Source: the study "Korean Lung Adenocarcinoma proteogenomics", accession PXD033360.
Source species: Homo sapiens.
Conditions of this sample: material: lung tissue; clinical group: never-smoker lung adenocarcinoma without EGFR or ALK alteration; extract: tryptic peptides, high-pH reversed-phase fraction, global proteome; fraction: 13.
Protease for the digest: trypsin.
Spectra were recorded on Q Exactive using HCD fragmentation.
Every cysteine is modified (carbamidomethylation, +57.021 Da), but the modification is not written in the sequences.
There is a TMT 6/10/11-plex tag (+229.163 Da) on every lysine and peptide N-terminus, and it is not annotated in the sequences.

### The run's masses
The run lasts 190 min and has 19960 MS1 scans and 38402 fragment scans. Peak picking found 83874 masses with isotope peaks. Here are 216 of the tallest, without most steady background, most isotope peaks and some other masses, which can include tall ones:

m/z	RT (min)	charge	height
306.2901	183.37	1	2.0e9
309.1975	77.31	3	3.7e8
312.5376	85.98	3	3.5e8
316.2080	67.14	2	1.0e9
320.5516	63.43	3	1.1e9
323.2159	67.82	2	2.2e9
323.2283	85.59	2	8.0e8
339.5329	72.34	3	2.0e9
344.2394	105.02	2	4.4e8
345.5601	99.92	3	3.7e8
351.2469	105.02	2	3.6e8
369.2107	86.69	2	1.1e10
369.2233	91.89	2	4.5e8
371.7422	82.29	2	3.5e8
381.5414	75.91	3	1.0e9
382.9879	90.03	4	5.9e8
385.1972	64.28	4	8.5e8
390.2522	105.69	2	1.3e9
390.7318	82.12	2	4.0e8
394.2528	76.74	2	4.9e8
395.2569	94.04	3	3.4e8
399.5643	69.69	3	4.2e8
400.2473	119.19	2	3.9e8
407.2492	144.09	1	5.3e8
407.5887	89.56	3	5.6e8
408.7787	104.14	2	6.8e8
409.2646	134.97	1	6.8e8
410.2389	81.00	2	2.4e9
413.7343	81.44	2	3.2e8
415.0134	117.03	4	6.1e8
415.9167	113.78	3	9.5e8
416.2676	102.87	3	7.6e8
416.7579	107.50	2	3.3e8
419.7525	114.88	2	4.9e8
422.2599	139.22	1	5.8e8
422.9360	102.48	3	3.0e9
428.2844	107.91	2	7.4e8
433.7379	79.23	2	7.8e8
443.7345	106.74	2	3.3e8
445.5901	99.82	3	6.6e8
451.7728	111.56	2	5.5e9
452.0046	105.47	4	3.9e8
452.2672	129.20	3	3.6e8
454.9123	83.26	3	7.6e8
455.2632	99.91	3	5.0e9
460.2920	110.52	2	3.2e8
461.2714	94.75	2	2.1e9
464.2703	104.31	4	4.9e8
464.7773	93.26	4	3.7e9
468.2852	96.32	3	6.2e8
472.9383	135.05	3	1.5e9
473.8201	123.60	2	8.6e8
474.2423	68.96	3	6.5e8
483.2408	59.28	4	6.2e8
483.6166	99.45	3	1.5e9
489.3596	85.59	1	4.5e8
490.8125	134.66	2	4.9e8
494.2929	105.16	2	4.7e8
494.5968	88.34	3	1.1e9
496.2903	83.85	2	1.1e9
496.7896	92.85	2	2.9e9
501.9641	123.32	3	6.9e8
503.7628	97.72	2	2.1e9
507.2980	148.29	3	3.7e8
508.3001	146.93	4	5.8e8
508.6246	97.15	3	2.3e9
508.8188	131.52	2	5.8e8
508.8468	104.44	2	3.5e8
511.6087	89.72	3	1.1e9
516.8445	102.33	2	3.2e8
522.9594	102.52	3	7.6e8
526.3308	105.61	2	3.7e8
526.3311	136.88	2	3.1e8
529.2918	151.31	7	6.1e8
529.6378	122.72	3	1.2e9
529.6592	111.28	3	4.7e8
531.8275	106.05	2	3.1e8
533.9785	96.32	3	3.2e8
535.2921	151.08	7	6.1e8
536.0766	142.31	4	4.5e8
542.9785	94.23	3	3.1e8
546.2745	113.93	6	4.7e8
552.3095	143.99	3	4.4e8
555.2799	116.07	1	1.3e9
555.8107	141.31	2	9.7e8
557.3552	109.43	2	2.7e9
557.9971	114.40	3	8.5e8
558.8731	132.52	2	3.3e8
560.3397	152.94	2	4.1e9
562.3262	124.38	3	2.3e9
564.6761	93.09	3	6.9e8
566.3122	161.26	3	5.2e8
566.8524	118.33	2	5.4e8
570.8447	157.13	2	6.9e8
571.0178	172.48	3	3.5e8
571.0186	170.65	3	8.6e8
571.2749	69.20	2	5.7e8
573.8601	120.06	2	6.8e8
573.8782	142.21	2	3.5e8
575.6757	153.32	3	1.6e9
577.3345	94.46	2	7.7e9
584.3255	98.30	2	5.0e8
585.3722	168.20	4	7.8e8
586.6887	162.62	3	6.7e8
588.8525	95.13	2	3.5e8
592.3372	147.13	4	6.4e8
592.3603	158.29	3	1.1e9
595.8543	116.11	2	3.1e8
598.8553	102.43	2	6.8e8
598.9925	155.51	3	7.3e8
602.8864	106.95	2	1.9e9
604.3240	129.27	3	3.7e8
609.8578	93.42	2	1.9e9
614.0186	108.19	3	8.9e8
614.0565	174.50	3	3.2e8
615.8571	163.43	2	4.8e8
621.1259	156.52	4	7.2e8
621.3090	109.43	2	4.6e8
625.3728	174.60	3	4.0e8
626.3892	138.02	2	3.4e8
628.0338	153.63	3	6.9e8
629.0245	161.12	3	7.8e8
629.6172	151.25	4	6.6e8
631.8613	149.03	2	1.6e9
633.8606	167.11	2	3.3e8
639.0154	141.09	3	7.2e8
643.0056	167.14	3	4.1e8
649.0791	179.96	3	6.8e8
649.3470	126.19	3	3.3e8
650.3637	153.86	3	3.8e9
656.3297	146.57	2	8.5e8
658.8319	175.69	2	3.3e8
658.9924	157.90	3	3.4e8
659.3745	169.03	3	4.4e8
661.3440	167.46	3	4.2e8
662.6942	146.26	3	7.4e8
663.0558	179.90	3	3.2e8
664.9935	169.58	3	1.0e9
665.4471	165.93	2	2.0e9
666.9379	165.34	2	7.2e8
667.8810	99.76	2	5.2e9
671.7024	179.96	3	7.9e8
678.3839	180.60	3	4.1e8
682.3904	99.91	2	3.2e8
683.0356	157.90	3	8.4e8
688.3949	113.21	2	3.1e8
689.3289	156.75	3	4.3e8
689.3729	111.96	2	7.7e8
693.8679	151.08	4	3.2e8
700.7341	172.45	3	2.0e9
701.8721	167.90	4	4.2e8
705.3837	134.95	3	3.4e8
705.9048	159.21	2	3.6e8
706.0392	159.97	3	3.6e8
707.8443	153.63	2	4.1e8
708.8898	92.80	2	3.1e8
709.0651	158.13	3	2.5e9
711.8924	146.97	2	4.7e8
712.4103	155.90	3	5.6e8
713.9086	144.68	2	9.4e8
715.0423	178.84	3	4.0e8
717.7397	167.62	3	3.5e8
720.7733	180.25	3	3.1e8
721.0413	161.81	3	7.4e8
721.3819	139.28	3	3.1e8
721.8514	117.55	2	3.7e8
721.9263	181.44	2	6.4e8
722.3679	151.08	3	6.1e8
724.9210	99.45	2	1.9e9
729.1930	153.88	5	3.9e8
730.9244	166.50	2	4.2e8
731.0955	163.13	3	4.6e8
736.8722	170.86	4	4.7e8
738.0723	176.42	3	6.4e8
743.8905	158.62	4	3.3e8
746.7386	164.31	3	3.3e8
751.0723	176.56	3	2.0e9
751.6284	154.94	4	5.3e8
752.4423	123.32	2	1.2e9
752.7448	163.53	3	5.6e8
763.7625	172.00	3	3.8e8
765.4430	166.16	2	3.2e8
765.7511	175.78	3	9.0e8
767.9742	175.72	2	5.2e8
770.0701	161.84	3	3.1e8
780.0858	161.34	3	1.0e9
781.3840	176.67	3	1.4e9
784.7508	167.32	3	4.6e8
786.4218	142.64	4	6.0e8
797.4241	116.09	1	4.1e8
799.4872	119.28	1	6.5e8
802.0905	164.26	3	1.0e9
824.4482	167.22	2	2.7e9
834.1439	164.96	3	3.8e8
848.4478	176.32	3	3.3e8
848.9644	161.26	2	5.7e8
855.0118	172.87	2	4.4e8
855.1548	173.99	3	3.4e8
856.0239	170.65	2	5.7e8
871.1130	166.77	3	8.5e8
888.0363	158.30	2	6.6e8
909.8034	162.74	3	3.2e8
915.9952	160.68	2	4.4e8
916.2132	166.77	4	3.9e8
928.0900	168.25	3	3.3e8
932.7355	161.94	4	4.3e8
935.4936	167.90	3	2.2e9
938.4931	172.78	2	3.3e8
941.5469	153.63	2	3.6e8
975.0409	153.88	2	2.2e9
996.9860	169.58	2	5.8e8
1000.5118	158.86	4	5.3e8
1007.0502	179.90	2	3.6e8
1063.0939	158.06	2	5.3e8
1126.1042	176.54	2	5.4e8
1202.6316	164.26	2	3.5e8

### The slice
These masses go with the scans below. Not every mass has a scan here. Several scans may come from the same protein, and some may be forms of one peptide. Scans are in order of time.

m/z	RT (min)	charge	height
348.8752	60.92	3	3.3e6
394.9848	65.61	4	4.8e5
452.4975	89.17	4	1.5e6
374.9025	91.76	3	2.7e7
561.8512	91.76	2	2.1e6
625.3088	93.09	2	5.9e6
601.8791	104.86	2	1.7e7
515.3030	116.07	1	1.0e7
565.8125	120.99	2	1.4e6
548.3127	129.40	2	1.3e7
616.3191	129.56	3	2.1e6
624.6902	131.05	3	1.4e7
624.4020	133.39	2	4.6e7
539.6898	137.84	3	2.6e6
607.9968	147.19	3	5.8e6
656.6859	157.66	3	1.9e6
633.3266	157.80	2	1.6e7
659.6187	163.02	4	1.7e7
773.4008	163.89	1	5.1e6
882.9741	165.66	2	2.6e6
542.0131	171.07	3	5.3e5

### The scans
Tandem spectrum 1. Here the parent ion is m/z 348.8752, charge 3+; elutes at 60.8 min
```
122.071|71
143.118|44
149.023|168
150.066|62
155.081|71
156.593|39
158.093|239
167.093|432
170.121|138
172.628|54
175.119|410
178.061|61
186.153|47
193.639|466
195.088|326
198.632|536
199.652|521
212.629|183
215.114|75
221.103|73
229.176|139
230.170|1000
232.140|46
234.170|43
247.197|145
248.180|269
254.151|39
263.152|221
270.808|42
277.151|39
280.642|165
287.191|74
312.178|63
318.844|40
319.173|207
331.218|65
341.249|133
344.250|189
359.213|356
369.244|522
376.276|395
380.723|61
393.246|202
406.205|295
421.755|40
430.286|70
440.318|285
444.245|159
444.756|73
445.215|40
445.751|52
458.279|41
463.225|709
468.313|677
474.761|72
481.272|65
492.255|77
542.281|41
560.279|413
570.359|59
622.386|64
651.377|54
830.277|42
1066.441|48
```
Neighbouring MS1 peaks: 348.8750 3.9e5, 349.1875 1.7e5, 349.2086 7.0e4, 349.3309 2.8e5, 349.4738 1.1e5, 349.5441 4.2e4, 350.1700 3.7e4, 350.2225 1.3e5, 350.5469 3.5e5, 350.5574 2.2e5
Candidate: RVPGSSGR
Est. probability: 99%
Protein: Serine/threonine-protein kinase OSR1 (OXSR1, O95747)
Ion assignments: 155.081 y5+++ | 158.093 y1-NH3 | 175.119 y1 | 193.639 b1++ | 215.114 y2-NH3 | 230.170 cleaved tag | 232.140 y2 | 234.170 b2-H2O++ | 254.151 internal-VPG | 280.642 y6++ | 319.173 y3 | 406.205 y4 | 445.215 y5-H2O | 463.225 y5 | 468.313 b2-NH3 | 560.279 y6 | 622.386 b4-NH3

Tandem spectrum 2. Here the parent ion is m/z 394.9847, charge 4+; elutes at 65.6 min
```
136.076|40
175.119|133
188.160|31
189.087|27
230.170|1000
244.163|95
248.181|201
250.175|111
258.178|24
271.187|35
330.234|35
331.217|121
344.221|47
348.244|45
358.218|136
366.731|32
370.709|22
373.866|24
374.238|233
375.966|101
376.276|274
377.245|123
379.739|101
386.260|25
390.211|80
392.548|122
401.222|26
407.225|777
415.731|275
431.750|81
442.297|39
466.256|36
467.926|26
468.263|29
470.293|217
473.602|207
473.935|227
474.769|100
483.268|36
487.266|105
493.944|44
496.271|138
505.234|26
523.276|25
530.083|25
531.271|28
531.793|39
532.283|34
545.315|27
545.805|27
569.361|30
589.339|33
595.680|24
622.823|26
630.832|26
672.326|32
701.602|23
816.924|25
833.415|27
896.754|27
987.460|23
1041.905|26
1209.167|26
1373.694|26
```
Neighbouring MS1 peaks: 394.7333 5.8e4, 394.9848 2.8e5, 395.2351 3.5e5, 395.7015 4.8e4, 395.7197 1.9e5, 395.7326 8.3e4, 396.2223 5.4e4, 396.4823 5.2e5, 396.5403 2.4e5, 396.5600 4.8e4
Candidate: TRVEDTNRK
Est. probability: 99%
Protein: Periplakin (PPL, O60437)
Ion assignments: 230.170 cleaved tag | 244.163 b2++ | 258.178 y2-NH3++ | 331.217 b1 | 358.218 b4++ | 374.238 y4++ | 376.276 y1 | 401.222 b8+++ | 415.731 b5++ | 431.750 y5++ | 466.256 b6++ | 470.293 b2-NH3 | 487.266 y6-H2O++ | 496.271 y6++ | 523.276 b7++ | 545.805 y7++ | 569.361 b3-NH3

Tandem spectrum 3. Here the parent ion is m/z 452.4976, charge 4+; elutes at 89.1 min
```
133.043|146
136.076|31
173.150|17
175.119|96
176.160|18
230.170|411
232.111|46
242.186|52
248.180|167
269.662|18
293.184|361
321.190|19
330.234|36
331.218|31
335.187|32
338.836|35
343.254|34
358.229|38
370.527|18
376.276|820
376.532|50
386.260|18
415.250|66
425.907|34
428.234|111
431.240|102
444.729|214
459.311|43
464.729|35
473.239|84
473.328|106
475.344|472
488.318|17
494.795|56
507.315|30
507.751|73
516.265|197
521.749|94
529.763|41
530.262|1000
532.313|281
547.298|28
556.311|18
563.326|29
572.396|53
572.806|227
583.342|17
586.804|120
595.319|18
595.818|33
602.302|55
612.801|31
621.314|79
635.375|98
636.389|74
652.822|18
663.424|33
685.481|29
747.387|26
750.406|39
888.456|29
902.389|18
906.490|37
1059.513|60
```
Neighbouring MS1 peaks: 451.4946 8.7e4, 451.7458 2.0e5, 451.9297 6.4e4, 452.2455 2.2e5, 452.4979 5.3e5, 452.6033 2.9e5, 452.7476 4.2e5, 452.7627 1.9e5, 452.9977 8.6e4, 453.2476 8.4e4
Candidate: YRHSDGNLCVK
Est. probability: 99%
Protein: Signal recognition particle 9 kDa protein (SRP9, P49458)
Ion assignments: 133.043 C(cam) immonium | 136.076 Y immonium | 230.170 cleaved tag | 335.187 b3-NH3++ | 376.276 y1 | 444.729 b5++ | 464.729 b6-NH3++ | 473.239 b6++ | 475.344 y2 | 521.749 b7-NH3++ | 530.262 b7++ | 532.313 b2-NH3 | 586.804 b8++ | 621.314 y9-NH3++ | 635.375 y3 | 888.456 b5 | 1059.513 b7

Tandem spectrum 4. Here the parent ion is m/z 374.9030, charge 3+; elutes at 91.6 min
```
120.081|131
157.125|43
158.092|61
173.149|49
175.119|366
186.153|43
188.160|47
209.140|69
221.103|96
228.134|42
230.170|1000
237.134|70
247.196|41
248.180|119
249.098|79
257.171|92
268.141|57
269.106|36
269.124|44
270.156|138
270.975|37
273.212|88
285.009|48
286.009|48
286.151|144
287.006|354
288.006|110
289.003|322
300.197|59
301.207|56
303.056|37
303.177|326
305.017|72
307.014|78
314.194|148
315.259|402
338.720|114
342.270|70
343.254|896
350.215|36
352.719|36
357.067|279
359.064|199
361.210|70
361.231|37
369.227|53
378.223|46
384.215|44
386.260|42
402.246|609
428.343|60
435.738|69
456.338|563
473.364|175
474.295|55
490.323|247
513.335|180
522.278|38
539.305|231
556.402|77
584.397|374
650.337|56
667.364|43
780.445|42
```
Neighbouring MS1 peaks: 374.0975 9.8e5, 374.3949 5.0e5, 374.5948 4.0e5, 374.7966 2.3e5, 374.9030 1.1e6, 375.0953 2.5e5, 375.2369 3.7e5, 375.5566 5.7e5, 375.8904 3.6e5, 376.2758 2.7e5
Candidate: ILQHVQR
Est. probability: 99%
Protein: N-acylglucosamine 2-epimerase (RENBP, P51606)
Ion assignments: 158.092 y1-NH3 | 175.119 y1 | 209.140 internal-HV-CO | 228.134 internal-VQ | 230.170 cleaved tag | 237.134 internal-HV | 270.156 y4++ | 286.151 y2-NH3 | 303.177 y2 | 315.259 a1 | 343.254 b1 | 352.719 b4-NH3++ | 361.231 b4++ | 369.227 precursor-NH3+++ | 402.246 y3 | 428.343 a2 | 456.338 b2 | 522.278 y4-NH3 | 539.305 y4 | 556.402 a3 | 584.397 b3 | 650.337 y5-NH3 | 667.364 y5 | 780.445 y6

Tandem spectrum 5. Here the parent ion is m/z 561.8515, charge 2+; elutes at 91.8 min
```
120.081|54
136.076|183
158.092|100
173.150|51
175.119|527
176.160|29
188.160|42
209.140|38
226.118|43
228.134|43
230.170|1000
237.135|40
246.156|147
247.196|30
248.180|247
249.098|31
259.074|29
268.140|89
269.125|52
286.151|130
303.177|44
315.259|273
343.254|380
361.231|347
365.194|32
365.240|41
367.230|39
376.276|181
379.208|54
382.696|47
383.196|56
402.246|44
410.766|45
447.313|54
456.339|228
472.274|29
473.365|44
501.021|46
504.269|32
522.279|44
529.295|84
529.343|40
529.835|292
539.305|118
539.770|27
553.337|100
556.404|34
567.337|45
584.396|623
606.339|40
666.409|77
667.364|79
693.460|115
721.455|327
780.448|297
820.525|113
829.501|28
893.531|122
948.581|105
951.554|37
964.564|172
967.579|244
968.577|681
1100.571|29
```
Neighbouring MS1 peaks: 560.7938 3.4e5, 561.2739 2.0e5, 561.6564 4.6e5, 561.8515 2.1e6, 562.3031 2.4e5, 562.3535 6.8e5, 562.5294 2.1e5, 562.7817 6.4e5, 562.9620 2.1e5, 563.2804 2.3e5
The same neutral mass as scan 4, in a different charge state and at about the same time. Recurring here: scan 4's b3, b4++, y1, y2, y3, y4, y5 and y6.
Candidate: ILQHVQR
Est. probability: 99%
Protein: N-acylglucosamine 2-epimerase (RENBP, P51606)
Ion assignments: 158.092 y1-NH3 | 175.119 y1 | 209.140 internal-HV-CO | 228.134 internal-VQ | 230.170 cleaved tag | 237.135 internal-HV | 286.151 y2-NH3 | 303.177 y2 | 315.259 a1 | 343.254 b1 | 361.231 b4++ | 365.194 internal-QHV | 379.208 internal-LQH | 402.246 y3 | 410.766 b5++ | 456.339 b2 | 522.279 y4-NH3 | 539.305 y4 | 553.337 precursor-NH3++ | 556.404 a3 | 584.396 b3 | 667.364 y5 | 693.460 a4 | 721.455 b4 | 780.448 y6 | 820.525 b5 | 948.581 b6

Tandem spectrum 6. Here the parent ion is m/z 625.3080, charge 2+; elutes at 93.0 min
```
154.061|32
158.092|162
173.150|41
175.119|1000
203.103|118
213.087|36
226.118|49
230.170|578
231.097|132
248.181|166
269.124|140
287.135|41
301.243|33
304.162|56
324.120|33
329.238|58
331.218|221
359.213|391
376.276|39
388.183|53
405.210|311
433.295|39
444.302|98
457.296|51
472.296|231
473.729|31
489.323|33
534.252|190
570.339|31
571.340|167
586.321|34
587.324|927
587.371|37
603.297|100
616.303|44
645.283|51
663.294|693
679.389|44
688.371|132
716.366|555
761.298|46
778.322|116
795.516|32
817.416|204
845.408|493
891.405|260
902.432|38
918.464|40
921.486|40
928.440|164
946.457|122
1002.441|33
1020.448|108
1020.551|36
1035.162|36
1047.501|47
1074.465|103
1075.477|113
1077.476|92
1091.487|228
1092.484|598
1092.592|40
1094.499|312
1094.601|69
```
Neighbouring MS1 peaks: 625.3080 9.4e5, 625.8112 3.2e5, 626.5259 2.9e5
Candidate: ELDEETER
Est. probability: 99%
Protein: Periplakin (PPL, O60437)
Ion assignments: 158.092 y1-NH3 | 175.119 y1 | 203.103 internal-ET-CO | 213.087 internal-ET-H2O | 230.170 cleaved tag | 231.097 internal-ET | 287.135 y2-NH3 | 304.162 y2 | 331.218 a1 | 359.213 b1 | 388.183 y3-NH3 | 405.210 y3 | 444.302 a2 | 472.296 b2 | 534.252 y4 | 587.324 b3 | 616.303 precursor-H2O++ | 645.283 y5-H2O | 663.294 y5 | 688.371 a4 | 716.366 b4 | 761.298 y6-NH3 | 778.322 y6 | 817.416 a5 | 845.408 b5 | 891.405 y7 | 918.464 a6 | 928.440 b6-H2O | 946.457 b6

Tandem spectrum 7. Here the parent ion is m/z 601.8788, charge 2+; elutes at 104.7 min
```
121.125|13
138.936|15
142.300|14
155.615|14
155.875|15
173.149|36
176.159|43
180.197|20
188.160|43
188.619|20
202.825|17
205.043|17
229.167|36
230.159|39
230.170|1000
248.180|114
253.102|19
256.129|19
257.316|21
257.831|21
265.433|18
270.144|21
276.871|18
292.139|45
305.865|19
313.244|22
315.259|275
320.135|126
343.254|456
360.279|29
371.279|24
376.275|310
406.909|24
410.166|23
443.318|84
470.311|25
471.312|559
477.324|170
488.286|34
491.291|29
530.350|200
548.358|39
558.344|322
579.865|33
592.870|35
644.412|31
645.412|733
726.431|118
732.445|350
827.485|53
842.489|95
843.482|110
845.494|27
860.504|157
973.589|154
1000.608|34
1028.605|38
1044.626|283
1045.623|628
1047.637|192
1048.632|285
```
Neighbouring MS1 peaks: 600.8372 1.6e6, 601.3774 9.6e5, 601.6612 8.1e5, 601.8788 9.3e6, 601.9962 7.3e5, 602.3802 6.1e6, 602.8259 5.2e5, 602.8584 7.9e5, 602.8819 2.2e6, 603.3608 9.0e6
Candidate: LQSPATK
Est. probability: 90%
Protein: Periplakin (PPL, O60437)
Ion assignments: 230.170 cleaved tag | 256.129 internal-SPA | 270.144 internal-PAT | 315.259 a1 | 343.254 b1 | 376.275 y1 | 443.318 a2 | 471.312 b2 | 477.324 y2 | 530.350 a3 | 548.358 y3 | 558.344 b3 | 592.870 precursor-H2O++ | 645.412 y4 | 726.431 b5 | 732.445 y5 | 827.485 b6 | 842.489 y6-H2O | 843.482 y6-NH3 | 860.504 y6

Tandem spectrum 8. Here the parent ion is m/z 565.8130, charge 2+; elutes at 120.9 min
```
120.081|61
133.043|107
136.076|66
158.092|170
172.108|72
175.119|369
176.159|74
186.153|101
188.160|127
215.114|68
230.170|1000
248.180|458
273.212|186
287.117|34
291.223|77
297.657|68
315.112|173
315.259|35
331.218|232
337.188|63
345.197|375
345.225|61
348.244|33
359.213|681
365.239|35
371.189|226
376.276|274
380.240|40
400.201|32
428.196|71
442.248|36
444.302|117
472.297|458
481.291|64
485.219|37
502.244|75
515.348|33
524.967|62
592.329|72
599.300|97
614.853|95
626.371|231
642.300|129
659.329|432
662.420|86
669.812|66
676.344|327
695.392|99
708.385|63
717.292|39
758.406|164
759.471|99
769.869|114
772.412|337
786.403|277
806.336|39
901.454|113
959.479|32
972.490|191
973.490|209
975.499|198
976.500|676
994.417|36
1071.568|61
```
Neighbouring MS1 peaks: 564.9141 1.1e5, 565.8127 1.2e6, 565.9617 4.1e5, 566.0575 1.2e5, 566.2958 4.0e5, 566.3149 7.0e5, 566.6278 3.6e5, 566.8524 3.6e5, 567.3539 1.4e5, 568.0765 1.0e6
Candidate: ELPGCLGR
Est. probability: 99%
Protein: N-acylglucosamine 2-epimerase (RENBP, P51606)
Ion assignments: 133.043 C(cam) immonium | 158.092 y1-NH3 | 175.119 y1 | 215.114 y2-NH3 | 230.170 cleaved tag | 315.112 internal-PGC | 331.218 a1 | 345.225 y3 | 359.213 b1 | 428.196 internal-LPGC | 444.302 a2 | 472.297 b2 | 485.219 internal-PGCLG | 626.371 b4 | 642.300 y6-NH3 | 659.329 y6 | 758.406 a5 | 772.412 y7 | 786.403 b5

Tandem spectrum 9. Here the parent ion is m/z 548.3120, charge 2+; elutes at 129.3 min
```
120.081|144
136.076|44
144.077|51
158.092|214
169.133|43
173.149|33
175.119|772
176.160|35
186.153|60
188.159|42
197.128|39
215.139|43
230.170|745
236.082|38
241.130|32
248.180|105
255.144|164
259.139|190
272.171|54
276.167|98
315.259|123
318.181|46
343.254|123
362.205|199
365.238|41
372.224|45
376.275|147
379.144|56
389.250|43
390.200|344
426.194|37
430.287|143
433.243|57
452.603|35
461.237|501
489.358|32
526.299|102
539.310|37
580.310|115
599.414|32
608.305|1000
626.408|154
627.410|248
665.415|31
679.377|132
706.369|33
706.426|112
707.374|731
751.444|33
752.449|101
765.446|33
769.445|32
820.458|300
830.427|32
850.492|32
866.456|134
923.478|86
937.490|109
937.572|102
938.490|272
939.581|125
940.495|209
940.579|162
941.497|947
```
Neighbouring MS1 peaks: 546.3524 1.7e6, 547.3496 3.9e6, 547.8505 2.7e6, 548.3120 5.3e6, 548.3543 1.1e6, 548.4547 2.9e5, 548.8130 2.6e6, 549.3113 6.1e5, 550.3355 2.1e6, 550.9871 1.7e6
Candidate: CAFVLTR
Est. probability: 99%
Protein: N-acylglucosamine 2-epimerase (RENBP, P51606)
Ion assignments: 120.081 F immonium | 158.092 y1-NH3 | 175.119 y1 | 197.128 internal-LT-H2O | 215.139 internal-LT | 230.170 cleaved tag | 259.139 y2-NH3 | 276.167 y2 | 318.181 internal-AFV | 362.205 a1 | 372.224 y3-NH3 | 389.250 y3 | 390.200 b1 | 433.243 a2 | 461.237 b2 | 539.310 precursor-H2O++ | 580.310 a3 | 608.305 b3 | 679.377 a4 | 706.426 y6 | 707.374 b4 | 820.458 b5

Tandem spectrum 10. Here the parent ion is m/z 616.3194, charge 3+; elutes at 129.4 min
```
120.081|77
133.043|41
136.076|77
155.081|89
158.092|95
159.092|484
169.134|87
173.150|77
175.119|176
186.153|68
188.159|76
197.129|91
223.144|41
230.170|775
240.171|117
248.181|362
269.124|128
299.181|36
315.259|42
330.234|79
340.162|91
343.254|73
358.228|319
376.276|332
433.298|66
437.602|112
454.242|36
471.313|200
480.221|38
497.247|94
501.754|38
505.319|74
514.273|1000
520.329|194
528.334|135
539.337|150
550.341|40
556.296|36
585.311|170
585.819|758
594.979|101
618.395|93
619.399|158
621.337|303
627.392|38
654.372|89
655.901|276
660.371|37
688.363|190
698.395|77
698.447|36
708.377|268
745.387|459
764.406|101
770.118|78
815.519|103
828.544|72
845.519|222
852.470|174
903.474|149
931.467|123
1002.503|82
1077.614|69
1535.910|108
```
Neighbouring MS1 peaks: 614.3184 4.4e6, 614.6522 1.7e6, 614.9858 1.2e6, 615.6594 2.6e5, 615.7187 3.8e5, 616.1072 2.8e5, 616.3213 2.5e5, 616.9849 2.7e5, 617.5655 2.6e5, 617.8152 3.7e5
Candidate: QLGCGWAM(+15.99)LAPGNAR
Est. probability: 90%
Protein: Scavenger receptor cysteine-rich domain-containing protein DMBT1 (DMBT1, Q9UGM3)
Ion assignments: 133.043 C(cam) immonium | 158.092 y1-NH3 | 159.092 W immonium | 175.119 y1 | 230.170 cleaved tag | 269.124 internal-PGN | 330.234 a1 | 340.162 internal-APGN | 358.228 b1 | 471.313 b2 | 497.247 y5-NH3 | 514.273 y5 | 528.334 b3 | 585.311 y6 | 594.979 precursor-CH4SO+++ | 660.371 a4 | 688.363 b4 | 698.395 y7 | 745.387 b5 | 852.470 y9-CH4SO | 903.474 a6 | 931.467 b6 | 1002.503 b7

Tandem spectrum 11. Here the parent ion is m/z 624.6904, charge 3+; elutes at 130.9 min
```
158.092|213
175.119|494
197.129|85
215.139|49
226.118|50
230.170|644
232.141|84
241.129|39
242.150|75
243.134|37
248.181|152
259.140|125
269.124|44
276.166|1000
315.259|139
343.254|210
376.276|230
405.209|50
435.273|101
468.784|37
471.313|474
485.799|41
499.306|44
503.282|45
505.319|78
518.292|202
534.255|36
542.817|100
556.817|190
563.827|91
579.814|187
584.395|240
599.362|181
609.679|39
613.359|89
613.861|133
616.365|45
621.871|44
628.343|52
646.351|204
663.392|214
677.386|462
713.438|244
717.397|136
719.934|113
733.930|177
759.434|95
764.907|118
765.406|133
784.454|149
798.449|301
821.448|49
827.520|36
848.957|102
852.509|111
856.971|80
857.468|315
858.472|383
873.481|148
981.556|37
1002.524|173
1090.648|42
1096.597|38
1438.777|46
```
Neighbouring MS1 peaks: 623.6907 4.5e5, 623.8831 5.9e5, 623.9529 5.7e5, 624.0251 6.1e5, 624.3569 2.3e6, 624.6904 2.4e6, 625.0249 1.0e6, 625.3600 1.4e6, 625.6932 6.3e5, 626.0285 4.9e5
Candidate: LQLERQ(+0.98)NLQLETR picked at isotope +1
Est. probability: 85%
Other contenders: LQLERQN(+0.98)LQLETR picked at isotope +1, 5%
Protein: Periplakin (PPL, O60437)
Ion assignments (first sequence): 158.092 y1-NH3 | 175.119 y1 | 215.139 internal-LE-CO | 230.170 cleaved tag | 242.150 internal-QL | 243.134 internal-LE | 259.140 y2-NH3 | 276.166 y2 | 315.259 a1 | 343.254 b1 | 405.209 y3 | 435.273 b5++ | 471.313 b2 | 518.292 y4 | 556.817 b7++ | 579.814 y9++ | 584.395 b3 | 613.359 b8++ | 613.861 b8++ M+1 | 628.343 y5-H2O | 646.351 y5 | 677.386 b9++ | 713.438 b4 | 733.930 b10++ | 759.434 y6 | 764.907 y12++ | 765.406 y12++ M+1 | 798.449 b11++ | 852.509 b5-NH3 | 873.481 y7 | 981.556 b6-NH3 | 1002.524 y8

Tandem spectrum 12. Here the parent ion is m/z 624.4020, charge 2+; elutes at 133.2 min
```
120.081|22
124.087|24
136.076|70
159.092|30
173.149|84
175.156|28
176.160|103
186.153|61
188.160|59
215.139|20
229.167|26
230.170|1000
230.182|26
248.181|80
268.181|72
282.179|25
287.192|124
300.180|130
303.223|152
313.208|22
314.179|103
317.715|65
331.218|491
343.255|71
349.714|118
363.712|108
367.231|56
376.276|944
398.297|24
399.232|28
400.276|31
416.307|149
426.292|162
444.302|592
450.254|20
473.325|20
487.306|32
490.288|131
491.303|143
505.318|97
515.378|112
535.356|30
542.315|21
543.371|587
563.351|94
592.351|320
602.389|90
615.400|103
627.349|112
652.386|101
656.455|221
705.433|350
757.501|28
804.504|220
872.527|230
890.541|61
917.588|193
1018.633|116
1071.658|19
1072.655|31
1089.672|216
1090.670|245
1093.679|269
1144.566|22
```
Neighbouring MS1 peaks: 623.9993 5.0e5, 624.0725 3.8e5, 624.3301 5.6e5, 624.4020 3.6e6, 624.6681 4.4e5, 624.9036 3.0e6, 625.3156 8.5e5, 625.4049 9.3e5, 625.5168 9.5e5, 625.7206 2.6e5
Candidate: TLVITDK
Est. probability: 99%
Protein: Large ribosomal subunit protein eL38 (RPL38, P63173)
Ion assignments: 215.139 internal-IT | 230.170 cleaved tag | 303.223 a1 | 331.218 b1 | 376.276 y1 | 416.307 a2 | 426.292 b2-H2O | 444.302 b2 | 491.303 y2 | 515.378 a3 | 543.371 b3 | 592.351 y3 | 615.400 precursor-H2O++ | 656.455 b4 | 705.433 y4 | 757.501 b5 | 804.504 y5 | 872.527 b6 | 917.588 y6

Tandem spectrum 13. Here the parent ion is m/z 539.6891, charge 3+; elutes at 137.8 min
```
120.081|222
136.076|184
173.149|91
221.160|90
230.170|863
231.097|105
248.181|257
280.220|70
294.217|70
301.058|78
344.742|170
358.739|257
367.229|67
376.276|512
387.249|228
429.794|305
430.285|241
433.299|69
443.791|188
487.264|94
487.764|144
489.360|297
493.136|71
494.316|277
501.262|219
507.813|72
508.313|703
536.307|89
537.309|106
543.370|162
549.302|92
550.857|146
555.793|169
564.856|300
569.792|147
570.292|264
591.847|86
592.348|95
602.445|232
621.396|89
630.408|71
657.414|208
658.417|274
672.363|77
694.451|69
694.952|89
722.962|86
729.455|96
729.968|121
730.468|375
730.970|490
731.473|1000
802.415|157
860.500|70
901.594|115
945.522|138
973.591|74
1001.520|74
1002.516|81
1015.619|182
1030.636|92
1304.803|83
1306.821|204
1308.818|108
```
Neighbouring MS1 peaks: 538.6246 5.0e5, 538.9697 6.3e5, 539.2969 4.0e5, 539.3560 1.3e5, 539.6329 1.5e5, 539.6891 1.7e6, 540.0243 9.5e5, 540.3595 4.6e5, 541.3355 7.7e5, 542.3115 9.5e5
Candidate: KEGLELLK
Est. probability: 99%
Protein: Alpha-enolase (ENO1, P06733)
Ion assignments: 230.170 cleaved tag | 294.217 b1++ | 358.739 b2++ | 376.276 y1 | 387.249 b3++ | 443.791 b4++ | 489.360 y2 | 508.313 b5++ | 564.856 b6++ | 602.445 y3 | 621.396 b7++ | 901.594 y6 | 1015.619 b5 | 1030.636 y7

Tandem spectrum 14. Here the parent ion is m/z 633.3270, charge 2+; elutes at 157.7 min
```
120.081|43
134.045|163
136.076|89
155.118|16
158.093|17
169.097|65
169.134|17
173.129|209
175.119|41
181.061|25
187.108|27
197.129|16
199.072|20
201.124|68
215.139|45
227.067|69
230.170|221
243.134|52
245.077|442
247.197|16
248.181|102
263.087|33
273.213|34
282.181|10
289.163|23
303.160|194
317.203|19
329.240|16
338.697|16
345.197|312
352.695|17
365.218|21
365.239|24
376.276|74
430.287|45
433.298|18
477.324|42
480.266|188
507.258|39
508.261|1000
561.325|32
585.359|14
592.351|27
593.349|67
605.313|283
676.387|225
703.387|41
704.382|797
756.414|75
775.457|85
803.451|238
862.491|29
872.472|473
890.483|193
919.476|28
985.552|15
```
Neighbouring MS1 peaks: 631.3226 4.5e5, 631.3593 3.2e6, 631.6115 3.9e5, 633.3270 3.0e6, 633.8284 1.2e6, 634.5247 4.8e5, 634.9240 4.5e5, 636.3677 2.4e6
Candidate: DYPVVSIED
Est. probability: 99%
Protein: Alpha-enolase (ENO1, P06733) (or a close relative)
Ion assignments: 134.045 y1 | 136.076 Y immonium | 169.097 internal-VS-H2O | 169.134 internal-PV-CO | 173.129 internal-SI-CO | 187.108 internal-VS | 197.129 internal-PV | 201.124 internal-SI | 215.139 internal-IE-CO | 230.170 cleaved tag | 243.134 internal-IE | 245.077 y2-H2O | 263.087 y2 | 317.203 a1 | 345.197 b1 | 480.266 a2 | 508.261 b2 | 605.313 b3 | 676.387 a4 | 704.382 b4 | 775.457 a5 | 803.451 b5 | 862.491 a6 | 872.472 b6-H2O | 890.483 b6 | 985.552 b7-H2O

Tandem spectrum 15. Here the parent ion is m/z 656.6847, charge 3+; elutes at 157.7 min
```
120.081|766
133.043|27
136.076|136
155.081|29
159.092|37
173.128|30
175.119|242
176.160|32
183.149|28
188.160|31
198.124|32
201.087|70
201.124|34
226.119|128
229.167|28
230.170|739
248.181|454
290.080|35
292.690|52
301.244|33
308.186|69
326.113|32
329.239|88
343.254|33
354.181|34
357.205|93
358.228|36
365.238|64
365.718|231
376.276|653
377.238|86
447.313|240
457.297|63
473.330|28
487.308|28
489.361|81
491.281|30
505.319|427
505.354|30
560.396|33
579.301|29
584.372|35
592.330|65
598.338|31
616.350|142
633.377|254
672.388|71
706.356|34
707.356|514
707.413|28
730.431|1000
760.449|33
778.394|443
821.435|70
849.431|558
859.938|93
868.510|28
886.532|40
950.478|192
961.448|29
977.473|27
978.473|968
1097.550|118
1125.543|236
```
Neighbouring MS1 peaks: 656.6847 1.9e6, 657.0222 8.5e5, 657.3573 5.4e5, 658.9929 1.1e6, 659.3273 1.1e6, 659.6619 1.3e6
Candidate: FNTDAAEFIPQEK
Est. probability: 99%
Protein: Transcriptional repressor NF-X1 (NFX1, Q12986)
Ion assignments: 120.081 F immonium | 198.124 internal-PQ-CO | 201.087 internal-AE | 226.119 internal-PQ | 230.170 cleaved tag | 308.186 y3-H2O++ | 357.205 y4-NH3++ | 365.718 y4++ | 376.276 y1 | 377.238 b1 | 487.308 y2-H2O | 491.281 b2 | 505.319 y2 | 592.330 b3 | 616.350 y3-NH3 | 633.377 y3 | 707.356 b4 | 730.431 y4 | 778.394 b5 | 821.435 a6 | 849.431 b6 | 950.478 a7 | 961.448 b7-NH3 | 978.473 b7 | 1097.550 a8 | 1125.543 b8

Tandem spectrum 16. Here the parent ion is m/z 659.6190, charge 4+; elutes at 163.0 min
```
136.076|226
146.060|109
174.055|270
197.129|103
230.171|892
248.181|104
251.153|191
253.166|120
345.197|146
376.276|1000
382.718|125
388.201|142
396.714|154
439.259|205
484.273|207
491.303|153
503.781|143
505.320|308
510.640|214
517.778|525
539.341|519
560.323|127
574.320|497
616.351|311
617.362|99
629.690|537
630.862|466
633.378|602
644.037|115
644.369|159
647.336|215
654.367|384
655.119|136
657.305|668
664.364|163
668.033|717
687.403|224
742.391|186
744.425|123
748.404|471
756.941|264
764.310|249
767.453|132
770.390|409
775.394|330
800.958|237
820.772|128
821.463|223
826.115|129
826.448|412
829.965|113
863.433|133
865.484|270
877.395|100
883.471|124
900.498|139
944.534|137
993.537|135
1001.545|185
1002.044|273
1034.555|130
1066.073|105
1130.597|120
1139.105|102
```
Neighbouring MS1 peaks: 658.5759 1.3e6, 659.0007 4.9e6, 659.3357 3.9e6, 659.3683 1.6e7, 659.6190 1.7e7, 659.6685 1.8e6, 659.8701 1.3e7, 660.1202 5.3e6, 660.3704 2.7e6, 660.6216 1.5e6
Candidate: DRYQIELLLRELDDQEK picked at isotope +1
Est. probability: 99%
Protein: Periplakin (PPL, O60437)
Ion assignments: 136.076 Y immonium | 230.171 cleaved tag | 251.153 b2++ | 253.166 y2++ | 345.197 b1 | 376.276 y1 | 388.201 b4-NH3++ | 396.714 b4++ | 484.273 b2-NH3 | 505.320 y2 | 510.640 b10+++ | 517.778 b6++ | 574.320 b7++ | 616.351 y3-NH3 | 629.690 b13+++ | 630.862 b8++ | 633.378 y3 | 647.336 b3-NH3 | 655.119 precursor-NH3++++ | 664.364 b3 | 668.033 b14+++ | 687.403 b9++ | 744.425 y10++ | 748.404 y4 | 756.941 b10-NH3++ | 775.394 b4-NH3 | 800.958 y11++ | 821.463 b11-NH3++ | 863.433 y5 | 865.484 y12++ | 1001.545 b14++ | 1002.044 b14++ M+1 | 1034.555 b6 | 1130.597 b7-NH3

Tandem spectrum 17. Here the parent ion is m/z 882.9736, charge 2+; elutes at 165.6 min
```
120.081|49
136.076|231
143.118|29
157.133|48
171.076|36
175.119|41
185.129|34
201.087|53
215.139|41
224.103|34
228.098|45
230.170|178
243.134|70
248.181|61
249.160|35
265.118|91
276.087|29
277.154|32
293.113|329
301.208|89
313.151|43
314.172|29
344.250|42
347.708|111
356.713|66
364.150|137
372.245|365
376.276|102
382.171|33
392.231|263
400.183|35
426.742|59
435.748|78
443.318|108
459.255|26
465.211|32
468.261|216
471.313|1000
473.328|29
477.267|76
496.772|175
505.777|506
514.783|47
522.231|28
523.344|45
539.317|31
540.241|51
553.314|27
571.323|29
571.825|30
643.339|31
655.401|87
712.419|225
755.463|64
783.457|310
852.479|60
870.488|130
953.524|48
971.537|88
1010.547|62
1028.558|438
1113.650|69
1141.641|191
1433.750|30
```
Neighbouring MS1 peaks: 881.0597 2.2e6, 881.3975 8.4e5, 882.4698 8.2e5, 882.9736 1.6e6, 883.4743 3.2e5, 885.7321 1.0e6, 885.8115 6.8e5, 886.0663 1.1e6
Candidate: AAVPSGASTGIYEALE
Est. probability: 90%
Protein: Alpha-enolase (ENO1, P06733) (or a close relative)
Ion assignments: 136.076 Y immonium | 157.133 internal-AL-CO | 185.129 internal-AL | 201.087 internal-EA | 230.170 cleaved tag | 243.134 y2-H2O | 249.160 internal-IY-CO | 265.118 internal-YE-CO | 277.154 internal-IY | 293.113 internal-YE | 301.208 b1 | 313.151 internal-PSGA | 314.172 y3-H2O | 344.250 a2 | 364.150 internal-YEA | 372.245 b2 | 400.183 internal-PSGAS | 443.318 a3 | 471.313 b3 | 655.401 b5 | 712.419 b6 | 755.463 a7 | 783.457 b7 | 852.479 b8-H2O | 870.488 b8 | 953.524 b9-H2O | 971.537 b9 | 1010.547 b10-H2O | 1028.558 b10 | 1113.650 a11 | 1141.641 b11 | 1433.750 b13

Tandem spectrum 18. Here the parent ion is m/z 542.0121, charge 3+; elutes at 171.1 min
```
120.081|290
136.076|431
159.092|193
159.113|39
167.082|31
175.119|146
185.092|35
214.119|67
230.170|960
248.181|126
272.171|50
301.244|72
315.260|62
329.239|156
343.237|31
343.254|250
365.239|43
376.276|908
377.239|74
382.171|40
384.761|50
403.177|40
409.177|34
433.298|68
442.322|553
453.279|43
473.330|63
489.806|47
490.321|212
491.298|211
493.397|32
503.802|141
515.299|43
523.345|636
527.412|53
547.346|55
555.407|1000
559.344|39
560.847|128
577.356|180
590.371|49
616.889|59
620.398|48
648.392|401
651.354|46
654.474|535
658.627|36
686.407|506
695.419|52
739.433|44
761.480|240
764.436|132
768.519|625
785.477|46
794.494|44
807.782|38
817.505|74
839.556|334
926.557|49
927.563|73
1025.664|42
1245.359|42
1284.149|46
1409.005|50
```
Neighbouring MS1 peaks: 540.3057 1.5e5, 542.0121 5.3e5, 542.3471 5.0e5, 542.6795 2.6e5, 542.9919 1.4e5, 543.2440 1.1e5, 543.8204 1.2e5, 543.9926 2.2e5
Candidate: LVLVNAVYFK
Est. probability: 99%
Protein: Glia-derived nexin (SERPINE2, P07093) (or a close relative)
Ion assignments: 120.081 F immonium | 136.076 Y immonium | 214.119 internal-VN | 230.170 cleaved tag | 315.260 a1 | 343.254 b1 | 376.276 y1 | 442.322 b2 | 523.345 y2 | 527.412 a3 | 555.407 b3 | 654.474 b4 | 686.407 y3 | 768.519 b5 | 785.477 y4 | 839.556 b6

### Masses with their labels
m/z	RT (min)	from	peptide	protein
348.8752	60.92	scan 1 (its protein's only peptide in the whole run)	RVPGSSGR	OXSR1 (rests on one peptide)
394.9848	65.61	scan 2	TRVEDTNRK	PPL
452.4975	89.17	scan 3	YRHSDGNLCVK	SRP9
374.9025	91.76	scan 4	ILQHVQR	RENBP
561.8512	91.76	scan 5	ILQHVQR	RENBP
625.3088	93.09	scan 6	ELDEETER	PPL
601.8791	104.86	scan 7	LQSPATK	PPL
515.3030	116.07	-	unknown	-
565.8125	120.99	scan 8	ELPGCLGR	RENBP
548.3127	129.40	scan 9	CAFVLTR	RENBP
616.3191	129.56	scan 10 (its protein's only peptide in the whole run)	QLGCGWAM(+15.99)LAPGNAR	DMBT1 (rests on one peptide)
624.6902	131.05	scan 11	LQLERQ(+0.98)NLQLETR picked at isotope +1	PPL
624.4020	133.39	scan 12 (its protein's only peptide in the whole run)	TLVITDK	RPL38 (rests on one peptide)
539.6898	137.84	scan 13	KEGLELLK	ENO1
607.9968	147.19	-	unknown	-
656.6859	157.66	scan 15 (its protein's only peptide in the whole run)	FNTDAAEFIPQEK	NFX1 (rests on one peptide)
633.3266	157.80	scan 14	DYPVVSIED	ENO1 (or a close relative)
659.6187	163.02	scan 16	DRYQIELLLRELDDQEK picked at isotope +1	PPL
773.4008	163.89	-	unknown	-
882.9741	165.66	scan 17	AAVPSGASTGIYEALE	ENO1 (or a close relative)
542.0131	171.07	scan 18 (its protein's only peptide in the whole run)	LVLVNAVYFK	SERPINE2 (or a close relative) (rests on one peptide)

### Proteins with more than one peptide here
- Scans 2, 6, 7, 11 and 16: 5 peptides of Periplakin (PPL, O60437). These scans cover residues 353-369, 588-596, 828-834, 898-905 and 1568-1580 of its 1756 residues.
- Scans 4, 5, 8 and 9: 3 peptides of N-acylglucosamine 2-epimerase (RENBP, P51606). These scans cover residues 114-120, 224-230 and 245-252 of its 427 residues.
- Scans 13, 14 and 17: 3 peptides of Alpha-enolase (ENO1, P06733). These scans cover residues 33-48, 221-228 and 286-294 of its 434 residues. 2 of the peptides could also come from a close relative.